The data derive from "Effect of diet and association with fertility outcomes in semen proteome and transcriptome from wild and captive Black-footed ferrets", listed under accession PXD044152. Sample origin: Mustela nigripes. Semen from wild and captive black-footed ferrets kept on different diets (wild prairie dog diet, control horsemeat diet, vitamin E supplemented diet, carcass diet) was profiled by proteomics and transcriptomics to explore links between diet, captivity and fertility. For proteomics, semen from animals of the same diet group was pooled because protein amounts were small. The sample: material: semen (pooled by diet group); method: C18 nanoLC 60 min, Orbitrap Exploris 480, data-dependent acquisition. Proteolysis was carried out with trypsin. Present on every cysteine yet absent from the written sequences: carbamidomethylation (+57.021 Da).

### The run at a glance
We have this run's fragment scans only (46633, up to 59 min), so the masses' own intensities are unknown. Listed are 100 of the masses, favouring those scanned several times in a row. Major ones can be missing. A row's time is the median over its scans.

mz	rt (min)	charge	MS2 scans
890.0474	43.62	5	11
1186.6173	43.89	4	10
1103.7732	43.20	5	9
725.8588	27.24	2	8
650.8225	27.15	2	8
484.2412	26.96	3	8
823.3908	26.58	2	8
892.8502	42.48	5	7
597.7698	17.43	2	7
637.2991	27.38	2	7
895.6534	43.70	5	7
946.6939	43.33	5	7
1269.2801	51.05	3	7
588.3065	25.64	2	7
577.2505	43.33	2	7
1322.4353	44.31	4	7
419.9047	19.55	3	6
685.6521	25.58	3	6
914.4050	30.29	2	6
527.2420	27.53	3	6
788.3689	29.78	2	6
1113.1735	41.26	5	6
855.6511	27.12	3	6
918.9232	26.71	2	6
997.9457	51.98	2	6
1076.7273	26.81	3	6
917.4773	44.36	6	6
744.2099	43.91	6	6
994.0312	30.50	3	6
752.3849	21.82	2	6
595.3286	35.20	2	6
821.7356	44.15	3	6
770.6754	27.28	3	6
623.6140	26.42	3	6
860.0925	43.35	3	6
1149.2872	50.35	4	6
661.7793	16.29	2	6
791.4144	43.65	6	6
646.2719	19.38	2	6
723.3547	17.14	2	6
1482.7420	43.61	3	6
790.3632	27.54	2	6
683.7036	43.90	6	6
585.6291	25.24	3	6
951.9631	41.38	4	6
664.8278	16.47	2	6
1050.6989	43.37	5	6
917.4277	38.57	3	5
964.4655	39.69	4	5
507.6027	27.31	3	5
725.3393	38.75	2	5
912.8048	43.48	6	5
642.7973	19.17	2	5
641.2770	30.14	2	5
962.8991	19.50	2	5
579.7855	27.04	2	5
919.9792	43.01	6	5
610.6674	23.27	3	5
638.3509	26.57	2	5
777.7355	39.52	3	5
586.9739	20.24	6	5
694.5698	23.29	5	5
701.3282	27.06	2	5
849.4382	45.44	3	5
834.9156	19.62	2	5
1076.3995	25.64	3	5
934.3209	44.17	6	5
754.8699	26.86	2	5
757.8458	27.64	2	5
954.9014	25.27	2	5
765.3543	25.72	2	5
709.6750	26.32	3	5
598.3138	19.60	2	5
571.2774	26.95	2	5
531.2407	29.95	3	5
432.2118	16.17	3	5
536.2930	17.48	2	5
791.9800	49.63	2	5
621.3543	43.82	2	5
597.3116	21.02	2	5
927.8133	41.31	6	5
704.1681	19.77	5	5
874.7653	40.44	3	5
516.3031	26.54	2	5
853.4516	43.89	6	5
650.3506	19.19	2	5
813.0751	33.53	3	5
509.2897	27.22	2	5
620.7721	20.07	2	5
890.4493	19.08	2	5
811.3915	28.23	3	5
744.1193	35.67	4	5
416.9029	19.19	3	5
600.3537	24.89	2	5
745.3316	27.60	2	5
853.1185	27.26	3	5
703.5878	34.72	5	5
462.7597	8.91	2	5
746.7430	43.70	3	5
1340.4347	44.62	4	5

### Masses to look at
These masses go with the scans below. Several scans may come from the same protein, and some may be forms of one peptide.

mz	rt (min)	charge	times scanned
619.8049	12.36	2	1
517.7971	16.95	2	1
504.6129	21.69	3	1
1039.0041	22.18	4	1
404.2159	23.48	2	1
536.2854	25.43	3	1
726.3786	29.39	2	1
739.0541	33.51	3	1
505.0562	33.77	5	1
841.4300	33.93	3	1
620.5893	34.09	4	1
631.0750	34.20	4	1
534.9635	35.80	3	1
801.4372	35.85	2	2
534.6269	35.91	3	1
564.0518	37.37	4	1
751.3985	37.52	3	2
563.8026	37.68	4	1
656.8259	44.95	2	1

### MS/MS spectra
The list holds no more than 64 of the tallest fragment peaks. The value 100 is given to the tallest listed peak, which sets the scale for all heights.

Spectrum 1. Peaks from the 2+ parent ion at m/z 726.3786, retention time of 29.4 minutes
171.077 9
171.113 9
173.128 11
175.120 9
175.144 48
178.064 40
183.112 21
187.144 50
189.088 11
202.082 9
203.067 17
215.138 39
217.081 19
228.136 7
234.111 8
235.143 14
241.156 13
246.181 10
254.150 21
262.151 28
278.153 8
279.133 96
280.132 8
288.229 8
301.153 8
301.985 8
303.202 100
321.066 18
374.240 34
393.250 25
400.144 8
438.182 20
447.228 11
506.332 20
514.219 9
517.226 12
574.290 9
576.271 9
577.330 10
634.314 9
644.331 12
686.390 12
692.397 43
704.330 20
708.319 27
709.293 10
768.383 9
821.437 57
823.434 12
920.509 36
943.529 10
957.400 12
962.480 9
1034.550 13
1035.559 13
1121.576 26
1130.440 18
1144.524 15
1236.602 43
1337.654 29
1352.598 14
Leading candidate: ITDSNVEGELFVK selected as M+1 (99%)
Protein: Izumo sperm-egg fusion protein 1 isoform X1 (IZUMO1, A0A8U0RYE2, Mustela putorius)
Interpreted peaks: a2 = 187.144, b2 = 215.138, y2 = 246.181, y3 = 393.250, y4 = 506.332, b5-NH3 = 514.219, y6 = 692.397, y7 = 821.437, y8 = 920.509, y9 = 1034.550, y9 M+1 = 1035.559, y10 = 1121.576, y11 = 1236.602, y12 = 1337.654

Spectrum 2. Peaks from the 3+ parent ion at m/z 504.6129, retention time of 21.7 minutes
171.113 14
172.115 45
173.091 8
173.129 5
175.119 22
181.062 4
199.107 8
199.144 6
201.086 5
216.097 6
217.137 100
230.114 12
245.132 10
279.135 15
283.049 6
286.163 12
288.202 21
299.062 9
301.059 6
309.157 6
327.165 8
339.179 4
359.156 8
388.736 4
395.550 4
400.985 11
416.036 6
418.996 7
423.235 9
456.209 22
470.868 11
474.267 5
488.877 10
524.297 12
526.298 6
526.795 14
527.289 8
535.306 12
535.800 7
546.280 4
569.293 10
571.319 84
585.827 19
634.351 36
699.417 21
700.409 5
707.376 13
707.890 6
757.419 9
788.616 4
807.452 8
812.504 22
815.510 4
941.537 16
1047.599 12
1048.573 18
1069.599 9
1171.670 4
Leading candidate: MIPTQELKPGELR (99%)
Protein: Cytochrome c oxidase subunit 2 (COX2, A0A3G1CXQ1, Mustela putorius)
Interpreted peaks: PT-CO internal = 171.113, y1 = 175.119, PT internal = 199.107, a2 = 217.137, TQ internal = 230.114, b2 = 245.132, y5 2+ = 286.163, y2 = 288.202, PTQ-H2O internal = 309.157, PTQ internal = 327.165, TQE internal = 359.156, y11 3+ = 423.235, PTQE internal = 456.209, y4 = 474.267, y9-H2O 2+ = 526.298, y9-NH3 2+ = 526.795, y9 2+ = 535.306, PTQEL internal = 569.293, y5 = 571.319, y10 2+ = 585.827, y11 2+ = 634.351, y6 = 699.417, y7 = 812.504, y8 = 941.537, y9 = 1069.599

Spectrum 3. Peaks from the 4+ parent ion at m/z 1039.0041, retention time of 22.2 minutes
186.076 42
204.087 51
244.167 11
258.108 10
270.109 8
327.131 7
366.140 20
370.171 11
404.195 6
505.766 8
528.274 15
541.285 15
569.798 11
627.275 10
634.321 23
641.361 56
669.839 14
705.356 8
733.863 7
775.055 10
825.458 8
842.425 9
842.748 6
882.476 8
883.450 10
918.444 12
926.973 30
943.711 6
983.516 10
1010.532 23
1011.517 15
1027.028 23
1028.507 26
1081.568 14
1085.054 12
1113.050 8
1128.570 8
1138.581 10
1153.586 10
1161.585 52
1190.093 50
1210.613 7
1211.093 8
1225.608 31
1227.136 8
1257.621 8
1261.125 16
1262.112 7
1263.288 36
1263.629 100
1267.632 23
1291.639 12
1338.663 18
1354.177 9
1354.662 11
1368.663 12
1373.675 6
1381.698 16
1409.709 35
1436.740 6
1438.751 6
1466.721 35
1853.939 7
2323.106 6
Leading candidate: IREELPSGQAGEAAGPGDSISLQRPPAGQPTSTQCPK, carrying O-linked sugar of composition HexNAc1Hex1 (+365.132 Da) at an undetermined site (90%)
Protein: Izumo sperm-egg fusion protein 1 isoform X1 (IZUMO1, A0A8U0RYE2, Mustela putorius)
Interpreted peaks: HexNAc-H2O = 186.076, HexNAc = 204.087, y2 = 244.167, AGE internal = 258.108, PGD internal = 270.109, GPGD internal = 327.131, HexHexNAc = 366.140, PSGQ internal = 370.171, y3 = 404.195, b9 2+ = 505.766, b4 = 528.274, b10 2+ = 541.285, b11 2+ = 569.798, b12 2+ = 634.321, b5 = 641.361, b13 2+ = 669.839, b14 2+ = 705.356, b15 2+ = 733.863, b7 = 825.458, b8 = 882.476, y16 2+ = 883.450, y8 = 918.444, y17 2+ = 926.973, y18 2+ = 983.516, b9 = 1010.532, y19 2+ = 1027.028, b10 = 1081.568, y21 2+ = 1113.050, b11 = 1138.581, y22 2+ = 1161.585, y23 2+ = 1190.093, b24 2+ = 1210.613, y24 2+ = 1225.608, y25 2+ = 1261.125, Y0 3+ = 1263.288, Y0 3+ M+1 = 1263.629, b12 = 1267.632, b13 = 1338.663, y27 2+ = 1354.177, y13 = 1368.663, b14 = 1409.709, b15 = 1466.721

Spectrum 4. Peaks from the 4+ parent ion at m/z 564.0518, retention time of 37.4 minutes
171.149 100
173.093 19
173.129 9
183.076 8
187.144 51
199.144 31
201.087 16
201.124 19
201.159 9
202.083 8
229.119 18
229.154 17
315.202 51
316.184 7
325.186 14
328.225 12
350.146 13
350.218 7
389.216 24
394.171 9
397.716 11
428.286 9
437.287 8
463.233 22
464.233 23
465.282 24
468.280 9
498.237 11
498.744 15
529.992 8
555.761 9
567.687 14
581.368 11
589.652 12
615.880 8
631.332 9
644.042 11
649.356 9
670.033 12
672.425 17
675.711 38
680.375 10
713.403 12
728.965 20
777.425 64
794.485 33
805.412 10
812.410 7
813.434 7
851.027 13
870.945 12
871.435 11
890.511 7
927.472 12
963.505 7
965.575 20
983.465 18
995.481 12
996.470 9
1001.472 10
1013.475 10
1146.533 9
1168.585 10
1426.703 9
Leading candidate: VVEALDSLEKDYLPDHLPAK selected as M+1 (99%)
Protein: Izumo sperm-egg fusion protein 1 isoform X1 (IZUMO1, A0A8U0RYE2, Mustela putorius)
Interpreted peaks: a2 = 171.149, b2 = 199.144, y2-NH3 = 201.124, y3 = 315.202, PDH internal = 350.146, y7 2+ = 389.216, y4 = 428.286, LPDH internal = 463.233, y6 = 680.375, y7 = 777.425, y14 2+ = 813.434, y15 2+ = 870.945, y8 = 890.511

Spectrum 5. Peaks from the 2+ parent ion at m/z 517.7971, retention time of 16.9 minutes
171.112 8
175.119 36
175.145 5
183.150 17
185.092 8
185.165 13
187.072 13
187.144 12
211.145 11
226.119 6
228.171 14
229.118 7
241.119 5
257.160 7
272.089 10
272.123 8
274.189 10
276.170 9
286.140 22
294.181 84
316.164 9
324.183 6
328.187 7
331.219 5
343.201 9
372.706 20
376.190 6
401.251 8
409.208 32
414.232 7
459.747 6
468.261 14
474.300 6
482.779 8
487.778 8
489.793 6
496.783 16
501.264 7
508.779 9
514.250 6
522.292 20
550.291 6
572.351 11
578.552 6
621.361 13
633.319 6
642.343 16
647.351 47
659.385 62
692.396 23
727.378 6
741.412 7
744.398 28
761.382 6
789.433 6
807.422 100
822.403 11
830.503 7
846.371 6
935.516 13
Leading candidate: VKDAVLDFK (99%)
Protein: Izumo sperm-egg fusion protein 1 isoform X1 (IZUMO1, A0A8U0RYE2, Mustela putorius)
Interpreted peaks: b2-NH3 = 211.145, b2 = 228.171, b5 2+ = 257.160, y2-H2O = 276.170, DAV internal = 286.140, y2 = 294.181, VLD internal = 328.187, b3 = 343.201, y3 = 409.208, b4 = 414.232, y8-NH3 2+ = 459.747, y8 2+ = 468.261, y4 = 522.292, y5 = 621.361, y6 = 692.396, b7 = 741.412, y7 = 807.422, y8 = 935.516

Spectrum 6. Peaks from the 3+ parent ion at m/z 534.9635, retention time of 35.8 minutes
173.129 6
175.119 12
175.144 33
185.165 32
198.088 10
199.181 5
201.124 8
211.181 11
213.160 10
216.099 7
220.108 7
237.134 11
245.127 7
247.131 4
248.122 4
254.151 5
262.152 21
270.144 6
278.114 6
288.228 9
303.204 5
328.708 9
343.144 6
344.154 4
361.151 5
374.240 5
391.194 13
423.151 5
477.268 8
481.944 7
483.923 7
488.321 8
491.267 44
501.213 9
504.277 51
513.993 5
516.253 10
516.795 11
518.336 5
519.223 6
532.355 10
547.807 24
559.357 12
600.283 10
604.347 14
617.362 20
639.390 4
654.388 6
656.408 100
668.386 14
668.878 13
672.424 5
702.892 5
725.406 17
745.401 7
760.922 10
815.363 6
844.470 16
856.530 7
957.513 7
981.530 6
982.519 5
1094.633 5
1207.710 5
Leading candidate: CSLGTVQSIPATVLR selected as M+1 (99%)
Protein: Izumo sperm-egg fusion protein 1 isoform X1 (IZUMO1, A0A8U0RYE2, Mustela putorius)
Interpreted peaks: y1 = 175.119, PAT internal = 270.144, y6 2+ = 328.708, b3-H2O = 343.144, b3 = 361.151, y4 = 488.321, b5-H2O = 501.213, b5 = 519.223, y5 = 559.357, b6-H2O = 600.283, y6-NH3 = 639.390, y6 = 656.408, b8-H2O = 815.363, y8 = 856.530

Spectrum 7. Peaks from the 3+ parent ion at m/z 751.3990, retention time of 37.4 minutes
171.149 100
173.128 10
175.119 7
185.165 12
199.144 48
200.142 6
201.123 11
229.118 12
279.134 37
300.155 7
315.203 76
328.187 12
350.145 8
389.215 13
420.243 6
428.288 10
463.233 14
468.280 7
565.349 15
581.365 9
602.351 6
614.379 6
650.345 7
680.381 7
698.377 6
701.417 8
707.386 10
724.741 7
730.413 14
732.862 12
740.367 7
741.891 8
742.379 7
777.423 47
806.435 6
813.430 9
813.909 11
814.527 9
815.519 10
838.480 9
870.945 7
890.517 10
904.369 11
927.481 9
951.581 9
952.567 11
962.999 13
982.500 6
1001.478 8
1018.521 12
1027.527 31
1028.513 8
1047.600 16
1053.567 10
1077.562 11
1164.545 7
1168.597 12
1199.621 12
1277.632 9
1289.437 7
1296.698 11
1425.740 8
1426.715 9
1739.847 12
Leading candidate: VVEALDSLEKDYLPDHLPAK (99%)
Protein: Izumo sperm-egg fusion protein 1 isoform X1 (IZUMO1, A0A8U0RYE2, Mustela putorius)
Interpreted peaks: a2 = 171.149, b2 = 199.144, y2-NH3 = 201.123, VE internal = 229.118, VEA internal = 300.155, y3 = 315.203, b3 = 328.187, PDH internal = 350.145, y7 2+ = 389.215, y4 = 428.288, LPDH internal = 463.233, y5 = 565.349, y6 = 680.381, y7 = 777.423, y14 2+ = 813.430, y15 2+ = 870.945, y8 = 890.517, y16 2+ = 927.481, y17 2+ = 962.999, y18-H2O 2+ = 1018.521, y18 2+ = 1027.527, y9 = 1053.567, y10 = 1168.597, b11 = 1199.621, y11 = 1296.698, y12 = 1425.740

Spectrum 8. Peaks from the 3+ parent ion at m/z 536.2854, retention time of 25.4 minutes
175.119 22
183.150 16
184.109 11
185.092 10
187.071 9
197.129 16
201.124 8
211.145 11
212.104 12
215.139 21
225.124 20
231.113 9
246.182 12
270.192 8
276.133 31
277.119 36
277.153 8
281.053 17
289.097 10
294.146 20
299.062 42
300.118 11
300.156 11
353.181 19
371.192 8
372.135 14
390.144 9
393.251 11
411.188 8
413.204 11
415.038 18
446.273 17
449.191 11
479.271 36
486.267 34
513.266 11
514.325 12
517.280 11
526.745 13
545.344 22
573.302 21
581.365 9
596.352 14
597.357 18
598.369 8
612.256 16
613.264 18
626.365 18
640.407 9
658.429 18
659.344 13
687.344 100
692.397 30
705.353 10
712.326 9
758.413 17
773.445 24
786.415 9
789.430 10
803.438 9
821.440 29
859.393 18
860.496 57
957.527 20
Leading candidate: RITDSNVEGELFVK (99%)
Protein: Izumo sperm-egg fusion protein 1 isoform X1 (IZUMO1, A0A8U0RYE2, Mustela putorius)
Interpreted peaks: y3 2+ = 197.129, y2 = 246.182, b2 = 270.192, GEL internal = 300.156, y3 = 393.251, b4 = 486.267, b5 = 573.302, a6 = 659.344, b6 = 687.344, y6 = 692.397, a7 = 758.413, b7 = 786.415, y7-H2O = 803.438, y7 = 821.440
Likely co-fragmented peptide: LPSDIVTAVR, 2+, precursor 535.81. Ions: y1 = 175.119, b2 = 211.145, b4 = 413.204, y4 = 446.273, y5 = 545.344, y6 = 658.429

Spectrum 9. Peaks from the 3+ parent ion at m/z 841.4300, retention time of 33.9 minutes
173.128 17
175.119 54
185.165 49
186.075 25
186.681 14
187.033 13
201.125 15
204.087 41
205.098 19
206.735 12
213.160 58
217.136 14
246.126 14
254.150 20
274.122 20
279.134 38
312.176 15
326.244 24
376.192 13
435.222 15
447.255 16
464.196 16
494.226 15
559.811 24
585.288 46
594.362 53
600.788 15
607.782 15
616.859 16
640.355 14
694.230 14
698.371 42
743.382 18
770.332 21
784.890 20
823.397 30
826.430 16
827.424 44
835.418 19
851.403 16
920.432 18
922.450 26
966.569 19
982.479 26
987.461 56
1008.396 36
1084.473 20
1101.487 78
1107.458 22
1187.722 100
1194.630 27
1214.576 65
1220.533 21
Leading candidate: LVLVHEKEDMILNCELSWHR selected as M+1 (99%)
Protein: Izumo sperm-egg fusion protein 1 isoform X1 (IZUMO1, A0A8U0RYE2, Mustela putorius)
Interpreted peaks: LS-CO internal = 173.128, y1 = 175.119, a2 = 185.165, LS internal = 201.125, b2 = 213.160, y2 = 312.176, b3 = 326.244, y7 2+ = 494.226, y4 = 585.288, y9 2+ = 607.782, y5 = 698.371, y6 = 827.424, p-NH3 3+ = 835.418, y7 = 987.461, y8-NH3 = 1084.473, y8 = 1101.487, b10 = 1194.630, y9 = 1214.576

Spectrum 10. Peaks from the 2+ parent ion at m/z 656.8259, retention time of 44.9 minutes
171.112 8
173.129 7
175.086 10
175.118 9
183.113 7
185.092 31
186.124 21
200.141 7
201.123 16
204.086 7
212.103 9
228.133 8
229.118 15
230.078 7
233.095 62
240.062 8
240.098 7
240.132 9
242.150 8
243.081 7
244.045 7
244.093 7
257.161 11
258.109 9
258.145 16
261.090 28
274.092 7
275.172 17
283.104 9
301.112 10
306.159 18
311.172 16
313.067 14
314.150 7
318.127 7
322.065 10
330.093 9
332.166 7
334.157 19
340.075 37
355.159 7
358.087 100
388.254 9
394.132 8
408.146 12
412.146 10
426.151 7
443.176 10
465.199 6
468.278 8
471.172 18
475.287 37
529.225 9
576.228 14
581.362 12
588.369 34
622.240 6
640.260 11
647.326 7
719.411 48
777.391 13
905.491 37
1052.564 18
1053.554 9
Leading candidate: EMFWMLSLQK (99%)
Protein: Izumo sperm-egg fusion protein 1 isoform X1 (IZUMO1, A0A8U0RYE2, Mustela putorius)
Interpreted peaks: a2 = 233.095, b2-H2O = 243.081, y2-H2O = 257.161, y2-NH3 = 258.145, b2 = 261.090, y2 = 275.172, MLS internal = 332.166, y3 = 388.254, MFW internal = 465.199, y4 = 475.287, b4-H2O = 576.228, y5 = 588.369, y6 = 719.411, y7 = 905.491, y8 = 1052.564

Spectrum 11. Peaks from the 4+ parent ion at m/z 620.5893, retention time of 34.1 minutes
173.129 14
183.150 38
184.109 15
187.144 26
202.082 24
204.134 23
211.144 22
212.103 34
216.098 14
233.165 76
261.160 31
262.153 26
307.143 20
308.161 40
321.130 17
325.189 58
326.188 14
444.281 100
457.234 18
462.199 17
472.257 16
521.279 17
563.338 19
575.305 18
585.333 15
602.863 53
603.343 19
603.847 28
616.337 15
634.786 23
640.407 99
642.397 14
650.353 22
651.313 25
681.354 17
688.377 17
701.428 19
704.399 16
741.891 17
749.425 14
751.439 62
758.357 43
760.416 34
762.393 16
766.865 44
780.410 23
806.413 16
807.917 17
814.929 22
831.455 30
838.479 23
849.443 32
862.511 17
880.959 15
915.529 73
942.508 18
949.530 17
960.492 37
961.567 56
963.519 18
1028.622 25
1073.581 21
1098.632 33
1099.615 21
Leading candidate: KGDVGKPLFLTSYIEAGKLEEGK (90%)
Protein: Probable serine carboxypeptidase CPVL (CPVL, M3Y0M0, Mustela putorius)
Interpreted peaks: y2 = 204.134, b5 = 457.234, y5 = 575.305, b6 = 585.333, p-NH3 4+ = 616.337, y7 = 760.416, y8 = 831.455, y9 = 960.492, y10 = 1073.581

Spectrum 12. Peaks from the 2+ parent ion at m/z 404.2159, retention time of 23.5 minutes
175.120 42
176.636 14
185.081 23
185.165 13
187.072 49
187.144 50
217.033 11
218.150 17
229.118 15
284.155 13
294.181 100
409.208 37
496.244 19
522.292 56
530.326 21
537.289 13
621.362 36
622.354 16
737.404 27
Against scan 5, the neutral mass is about 227.16 Da lighter. Recurring here: scan 5's y2, y3, y4 and y5. Shifted by that mass: scan 5's b4 to 187.072 (b2 here).
Leading candidate: DAVLDFK (99%)
Protein: Izumo sperm-egg fusion protein 1 isoform X1 (IZUMO1, A0A8U0RYE2, Mustela putorius)
Interpreted peaks: b2 = 187.072, LD internal = 229.118, y2 = 294.181, y3 = 409.208, b5-H2O = 496.244, y4 = 522.292, y5 = 621.362

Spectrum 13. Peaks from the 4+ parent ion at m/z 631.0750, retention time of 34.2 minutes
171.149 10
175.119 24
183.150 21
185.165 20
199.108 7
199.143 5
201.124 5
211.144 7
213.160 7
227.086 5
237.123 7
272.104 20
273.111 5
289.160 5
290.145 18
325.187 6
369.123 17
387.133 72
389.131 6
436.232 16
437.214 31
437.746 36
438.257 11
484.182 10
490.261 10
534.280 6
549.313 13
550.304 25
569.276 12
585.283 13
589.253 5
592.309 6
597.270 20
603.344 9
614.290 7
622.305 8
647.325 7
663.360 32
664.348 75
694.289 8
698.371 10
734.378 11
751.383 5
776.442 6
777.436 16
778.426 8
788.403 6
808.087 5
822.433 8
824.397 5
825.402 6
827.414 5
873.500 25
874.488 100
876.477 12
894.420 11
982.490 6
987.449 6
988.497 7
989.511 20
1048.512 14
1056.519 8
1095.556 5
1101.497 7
Leading candidate: LVLVHEKEDMILNCELSWHR (90%)
Protein: Izumo sperm-egg fusion protein 1 isoform X1 (IZUMO1, A0A8U0RYE2, Mustela putorius)
Interpreted peaks: y1 = 175.119, a2 = 185.165, b2 = 213.160, y4 = 585.283, y5 = 698.371, y6 = 827.414, y7 = 987.449, y8 = 1101.497

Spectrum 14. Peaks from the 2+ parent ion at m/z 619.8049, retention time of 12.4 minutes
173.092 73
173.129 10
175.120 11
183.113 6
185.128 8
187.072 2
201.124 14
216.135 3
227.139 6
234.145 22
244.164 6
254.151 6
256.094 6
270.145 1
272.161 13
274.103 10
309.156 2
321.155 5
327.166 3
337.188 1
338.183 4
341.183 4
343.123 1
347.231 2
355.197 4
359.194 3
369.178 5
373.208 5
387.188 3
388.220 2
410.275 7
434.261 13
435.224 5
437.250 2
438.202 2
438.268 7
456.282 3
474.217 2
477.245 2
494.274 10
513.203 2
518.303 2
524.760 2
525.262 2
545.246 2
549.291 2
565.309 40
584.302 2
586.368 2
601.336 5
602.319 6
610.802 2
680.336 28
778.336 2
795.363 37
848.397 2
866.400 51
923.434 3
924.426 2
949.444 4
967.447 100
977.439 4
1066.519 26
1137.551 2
Leading candidate: TAVTADDAGVYR (99%)
Protein: Izumo sperm-egg fusion protein 1 isoform X1 (IZUMO1, A0A8U0RYE2, Mustela putorius)
Interpreted peaks: b2 = 173.092, VT-CO internal = 173.129, y1 = 175.120, VT-H2O internal = 183.113, AD internal = 187.072, VT internal = 201.124, a3 = 244.164, b3-H2O = 254.151, b3 = 272.161, y2-NH3 = 321.155, y2 = 338.183, b4-H2O = 355.197, b4 = 373.208, VTAD internal = 387.188, y3 = 437.250, y4-NH3 = 477.245, y4 = 494.274, y10-H2O 2+ = 524.760, y10-H2O 2+ M+1 = 525.262, y5 = 565.309, p-H2O 2+ = 610.802, y6 = 680.336, y7-NH3 = 778.336, y7 = 795.363, y8-H2O = 848.397, y8 = 866.400, y9-H2O = 949.444, y9 = 967.447, y10 = 1066.519, y11 = 1137.551

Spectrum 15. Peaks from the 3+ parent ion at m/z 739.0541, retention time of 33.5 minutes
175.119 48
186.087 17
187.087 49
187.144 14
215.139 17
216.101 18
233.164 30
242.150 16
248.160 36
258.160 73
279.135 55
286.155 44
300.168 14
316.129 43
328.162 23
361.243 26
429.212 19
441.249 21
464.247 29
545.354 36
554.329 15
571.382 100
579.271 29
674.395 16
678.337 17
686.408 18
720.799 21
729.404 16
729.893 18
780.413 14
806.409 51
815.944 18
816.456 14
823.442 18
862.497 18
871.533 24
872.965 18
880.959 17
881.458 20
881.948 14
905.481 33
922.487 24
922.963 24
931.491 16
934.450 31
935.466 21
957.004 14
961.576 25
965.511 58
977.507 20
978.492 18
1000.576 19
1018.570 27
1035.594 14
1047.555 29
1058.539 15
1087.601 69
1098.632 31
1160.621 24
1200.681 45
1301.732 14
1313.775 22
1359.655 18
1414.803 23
Leading candidate: VWGQNSETLLSEGKDPILTK (90%)
Protein: Izumo sperm-egg fusion protein 1 isoform X1 (IZUMO1, A0A8U0RYE2, Mustela putorius)
Interpreted peaks: y2 = 248.160, a2 = 258.160, b2 = 286.155, y3 = 361.243, y5 = 571.382, y6 = 686.408, y15 2+ = 815.944, y8 = 871.533, y16 2+ = 872.965, y18-NH3 2+ = 957.004, y18 2+ = 965.511, y9 = 1000.576, y19 2+ = 1058.539, y10 = 1087.601, y11 = 1200.681, y12 = 1313.775, y13 = 1414.803
Likely co-fragmented peptide: GAAGALLVYDITRR, 2+, precursor 738.42. Ions: y1 = 175.119, b5 = 328.162, b6 = 441.249, y4 = 545.354, b7 = 554.329, b9 = 816.456, y6 = 823.442, b10 = 931.491, y8 = 1035.594

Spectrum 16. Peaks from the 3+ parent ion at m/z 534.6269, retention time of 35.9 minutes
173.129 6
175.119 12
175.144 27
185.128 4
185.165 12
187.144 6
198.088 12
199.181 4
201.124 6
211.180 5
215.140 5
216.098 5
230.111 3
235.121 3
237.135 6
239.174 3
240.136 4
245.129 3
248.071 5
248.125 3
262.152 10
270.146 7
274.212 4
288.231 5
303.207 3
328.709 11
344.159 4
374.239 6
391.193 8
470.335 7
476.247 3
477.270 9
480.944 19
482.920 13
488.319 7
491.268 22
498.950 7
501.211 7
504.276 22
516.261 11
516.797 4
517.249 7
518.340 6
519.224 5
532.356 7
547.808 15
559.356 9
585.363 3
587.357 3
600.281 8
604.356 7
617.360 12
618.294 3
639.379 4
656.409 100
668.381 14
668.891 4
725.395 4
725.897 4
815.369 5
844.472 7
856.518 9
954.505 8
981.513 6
Leading candidate: CSLGTVQSIPATVLR (99%)
Protein: Izumo sperm-egg fusion protein 1 isoform X1 (IZUMO1, A0A8U0RYE2, Mustela putorius)
Interpreted peaks: y1 = 175.119, b2 = 248.071, PAT internal = 270.146, y6 2+ = 328.709, y4 = 488.319, b5-H2O = 501.211, b5 = 519.224, y5 = 559.356, b6-H2O = 600.281, b6 = 618.294, y6-NH3 = 639.379, y6 = 656.409, b8-H2O = 815.369, y8 = 856.518
Likely co-fragmented peptide: AIFREQVHLIQNAIIESR, 4+, precursor 535.05. Ions: b2 = 185.128, y2 = 262.152, y3 = 391.193, y4 = 504.276, y5 = 617.360, b7 = 844.472

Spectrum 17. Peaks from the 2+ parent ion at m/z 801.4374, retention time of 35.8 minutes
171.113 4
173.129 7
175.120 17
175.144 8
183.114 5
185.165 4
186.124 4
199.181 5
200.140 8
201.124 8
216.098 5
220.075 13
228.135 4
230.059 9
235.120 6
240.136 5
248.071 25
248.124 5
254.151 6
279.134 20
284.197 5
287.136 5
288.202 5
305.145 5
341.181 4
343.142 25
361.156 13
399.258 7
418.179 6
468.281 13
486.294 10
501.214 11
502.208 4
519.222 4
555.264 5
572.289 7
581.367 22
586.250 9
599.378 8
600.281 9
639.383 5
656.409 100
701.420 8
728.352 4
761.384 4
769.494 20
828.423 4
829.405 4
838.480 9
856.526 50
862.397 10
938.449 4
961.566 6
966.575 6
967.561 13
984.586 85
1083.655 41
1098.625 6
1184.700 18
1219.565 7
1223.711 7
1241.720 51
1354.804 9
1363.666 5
The same neutral mass as scan 16, at another charge and at about the same time. Shared peaks include scan 16's b2, b5, y1, y6 and y8.
Leading candidate: CSLGTVQSIPATVLR (99%)
Protein: Izumo sperm-egg fusion protein 1 isoform X1 (IZUMO1, A0A8U0RYE2, Mustela putorius)
Interpreted peaks: LG internal = 171.113, SL-CO internal = 173.129, y1 = 175.120, SL-H2O internal = 183.114, VQ-CO internal = 200.140, SL internal = 201.124, QS internal = 216.098, a2 = 220.075, VQ internal = 228.135, b2-H2O = 230.059, b2 = 248.071, y2 = 288.202, b3-H2O = 343.142, b3 = 361.156, b4 = 418.179, b5-H2O = 501.214, b5 = 519.222, b6-H2O = 600.281, y6-NH3 = 639.383, y6 = 656.409, y7 = 769.494, y8 = 856.526, y9-H2O = 966.575, y9-NH3 = 967.561, y9 = 984.586, y10 = 1083.655, y11 = 1184.700, y12-H2O = 1223.711, y12 = 1241.720, y13 = 1354.804

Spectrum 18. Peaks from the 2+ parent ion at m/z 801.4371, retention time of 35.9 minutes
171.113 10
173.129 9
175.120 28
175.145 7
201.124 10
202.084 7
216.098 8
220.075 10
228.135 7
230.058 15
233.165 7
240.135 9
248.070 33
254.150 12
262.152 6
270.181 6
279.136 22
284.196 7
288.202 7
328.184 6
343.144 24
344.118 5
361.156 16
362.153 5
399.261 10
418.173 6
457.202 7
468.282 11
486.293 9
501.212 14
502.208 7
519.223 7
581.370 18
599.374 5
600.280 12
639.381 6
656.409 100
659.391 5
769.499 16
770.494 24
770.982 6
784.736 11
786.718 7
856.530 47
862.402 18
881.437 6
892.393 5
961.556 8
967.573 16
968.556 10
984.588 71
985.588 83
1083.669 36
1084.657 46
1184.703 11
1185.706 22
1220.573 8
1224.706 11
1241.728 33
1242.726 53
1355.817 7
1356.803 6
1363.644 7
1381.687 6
Same precursor as scan 17 and at about the same time. Recurring here: scan 17's y2, y6, y7, y8, y9, y10, y11 and y12.
Leading candidate: CSLGTVQSIPATVLR (99%)
Protein: Izumo sperm-egg fusion protein 1 isoform X1 (IZUMO1, A0A8U0RYE2, Mustela putorius)
Interpreted peaks: LG internal = 171.113, SL-CO internal = 173.129, y1 = 175.120, SL internal = 201.124, QS internal = 216.098, a2 = 220.075, VQ internal = 228.135, b2-H2O = 230.058, b2 = 248.070, y2 = 288.202, b3-H2O = 343.144, b3 = 361.156, b4 = 418.173, b5-H2O = 501.212, b5 = 519.223, b6-H2O = 600.280, y6-NH3 = 639.381, y6 = 656.409, y7 = 769.499, y8 = 856.530, y9-NH3 = 967.573, y9 = 984.588, y9 M+1 = 985.588, y10 = 1083.669, y11 = 1184.703, y12-NH3 = 1224.706, y12 = 1241.728

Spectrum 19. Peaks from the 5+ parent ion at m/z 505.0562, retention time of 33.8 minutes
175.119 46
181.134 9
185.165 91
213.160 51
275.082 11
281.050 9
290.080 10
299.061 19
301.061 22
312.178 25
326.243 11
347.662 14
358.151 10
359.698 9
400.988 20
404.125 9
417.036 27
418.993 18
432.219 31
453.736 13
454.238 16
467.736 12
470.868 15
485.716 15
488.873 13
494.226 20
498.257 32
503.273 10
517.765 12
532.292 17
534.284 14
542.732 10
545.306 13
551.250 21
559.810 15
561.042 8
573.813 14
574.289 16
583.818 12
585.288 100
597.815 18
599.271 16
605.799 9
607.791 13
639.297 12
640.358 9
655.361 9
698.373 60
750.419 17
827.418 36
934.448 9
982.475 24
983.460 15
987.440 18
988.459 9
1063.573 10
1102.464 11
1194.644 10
The same neutral mass as scan 13, at another charge and at about the same time. Recurring here: that scan's b2, y1, y4, y5, y6 and y7.
Leading candidate: LVLVHEKEDMILNCELSWHR (90%)
Protein: Izumo sperm-egg fusion protein 1 isoform X1 (IZUMO1, A0A8U0RYE2, Mustela putorius)
Interpreted peaks: y1 = 175.119, a2 = 185.165, b2 = 213.160, NC internal = 275.082, CE internal = 290.080, y2 = 312.178, b3 = 326.243, NCE internal = 404.125, y7-NH3 2+ = 485.716, y7 2+ = 494.226, y3 = 498.257, b9 2+ = 532.292, y8-NH3 2+ = 542.732, y8 2+ = 551.250, y4 = 585.288, b10 2+ = 597.815, y9-NH3 2+ = 599.271, y9 2+ = 607.791, y5 = 698.373, y6 = 827.418, y7 = 987.440, b9 = 1063.573

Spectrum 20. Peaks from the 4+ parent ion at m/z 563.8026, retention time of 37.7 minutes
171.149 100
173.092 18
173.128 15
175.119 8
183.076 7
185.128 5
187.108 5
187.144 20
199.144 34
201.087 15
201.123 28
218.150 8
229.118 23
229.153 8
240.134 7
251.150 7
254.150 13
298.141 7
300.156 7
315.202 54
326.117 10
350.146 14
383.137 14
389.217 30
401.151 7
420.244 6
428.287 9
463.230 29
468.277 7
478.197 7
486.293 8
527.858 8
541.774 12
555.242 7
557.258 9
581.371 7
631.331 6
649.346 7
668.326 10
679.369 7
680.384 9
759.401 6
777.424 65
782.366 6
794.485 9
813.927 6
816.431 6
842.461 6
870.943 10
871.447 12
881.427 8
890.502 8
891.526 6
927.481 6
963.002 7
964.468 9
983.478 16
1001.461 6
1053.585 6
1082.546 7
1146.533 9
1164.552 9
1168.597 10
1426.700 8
Same neutral mass as scan 7, at another charge and at about the same time. Recurring here: scan 7's y7, y7 2+, y8, y9, y10, y15 2+, y16 2+ and y17 2+.
Leading candidate: VVEALDSLEKDYLPDHLPAK (99%)
Protein: Izumo sperm-egg fusion protein 1 isoform X1 (IZUMO1, A0A8U0RYE2, Mustela putorius)
Interpreted peaks: a2 = 171.149, EA-CO internal = 173.092, EA-H2O internal = 183.076, AL internal = 185.128, b2 = 199.144, EA internal = 201.087, y2-NH3 = 201.123, y2 = 218.150, VE internal = 229.118, HL internal = 251.150, VEA internal = 300.156, y3 = 315.202, PDH internal = 350.146, y7 2+ = 389.217, y4 = 428.287, LPDH internal = 463.230, y7 = 777.424, y15 2+ = 870.943, y15 2+ M+1 = 871.447, y8 = 890.502, y16 2+ = 927.481, y17 2+ = 963.002, y9 = 1053.585, y10 = 1168.597

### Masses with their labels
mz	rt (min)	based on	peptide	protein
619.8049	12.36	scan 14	TAVTADDAGVYR	IZUMO1
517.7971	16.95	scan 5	VKDAVLDFK	IZUMO1
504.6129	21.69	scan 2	MIPTQELKPGELR	COX2
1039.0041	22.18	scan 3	IREELPSGQAGEAAGPGDSISLQRPPAGQPTSTQCPK + O-linked sugar of composition HexNAc1Hex1 (+365.132 Da) (site open)	IZUMO1
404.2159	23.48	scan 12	DAVLDFK	IZUMO1
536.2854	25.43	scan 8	RITDSNVEGELFVK	IZUMO1
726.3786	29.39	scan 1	ITDSNVEGELFVK selected as M+1	IZUMO1
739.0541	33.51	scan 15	VWGQNSETLLSEGKDPILTK	IZUMO1
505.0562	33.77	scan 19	LVLVHEKEDMILNCELSWHR	IZUMO1
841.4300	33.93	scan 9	LVLVHEKEDMILNCELSWHR selected as M+1	IZUMO1
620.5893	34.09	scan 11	KGDVGKPLFLTSYIEAGKLEEGK	CPVL
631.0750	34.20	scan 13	LVLVHEKEDMILNCELSWHR	IZUMO1
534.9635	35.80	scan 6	CSLGTVQSIPATVLR selected as M+1	IZUMO1
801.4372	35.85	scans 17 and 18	CSLGTVQSIPATVLR	IZUMO1
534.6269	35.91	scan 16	CSLGTVQSIPATVLR	IZUMO1
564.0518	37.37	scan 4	VVEALDSLEKDYLPDHLPAK selected as M+1	IZUMO1
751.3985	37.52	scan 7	VVEALDSLEKDYLPDHLPAK	IZUMO1
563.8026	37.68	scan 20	VVEALDSLEKDYLPDHLPAK	IZUMO1
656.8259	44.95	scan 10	EMFWMLSLQK	IZUMO1

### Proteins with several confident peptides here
- Scans 1, 3, 4, 5, 6, 7, 8, 9, 10, 12, 13, 14, 15, 16, 17, 18, 19 and 20: 11 peptides of Izumo sperm-egg fusion protein 1 isoform X1 (IZUMO1, A0A8U0RYE2, Mustela putorius). These scans cover residues 29-48, 57-65, 96-119, 283-302, 315-361 and 371-407 of its 474 residues.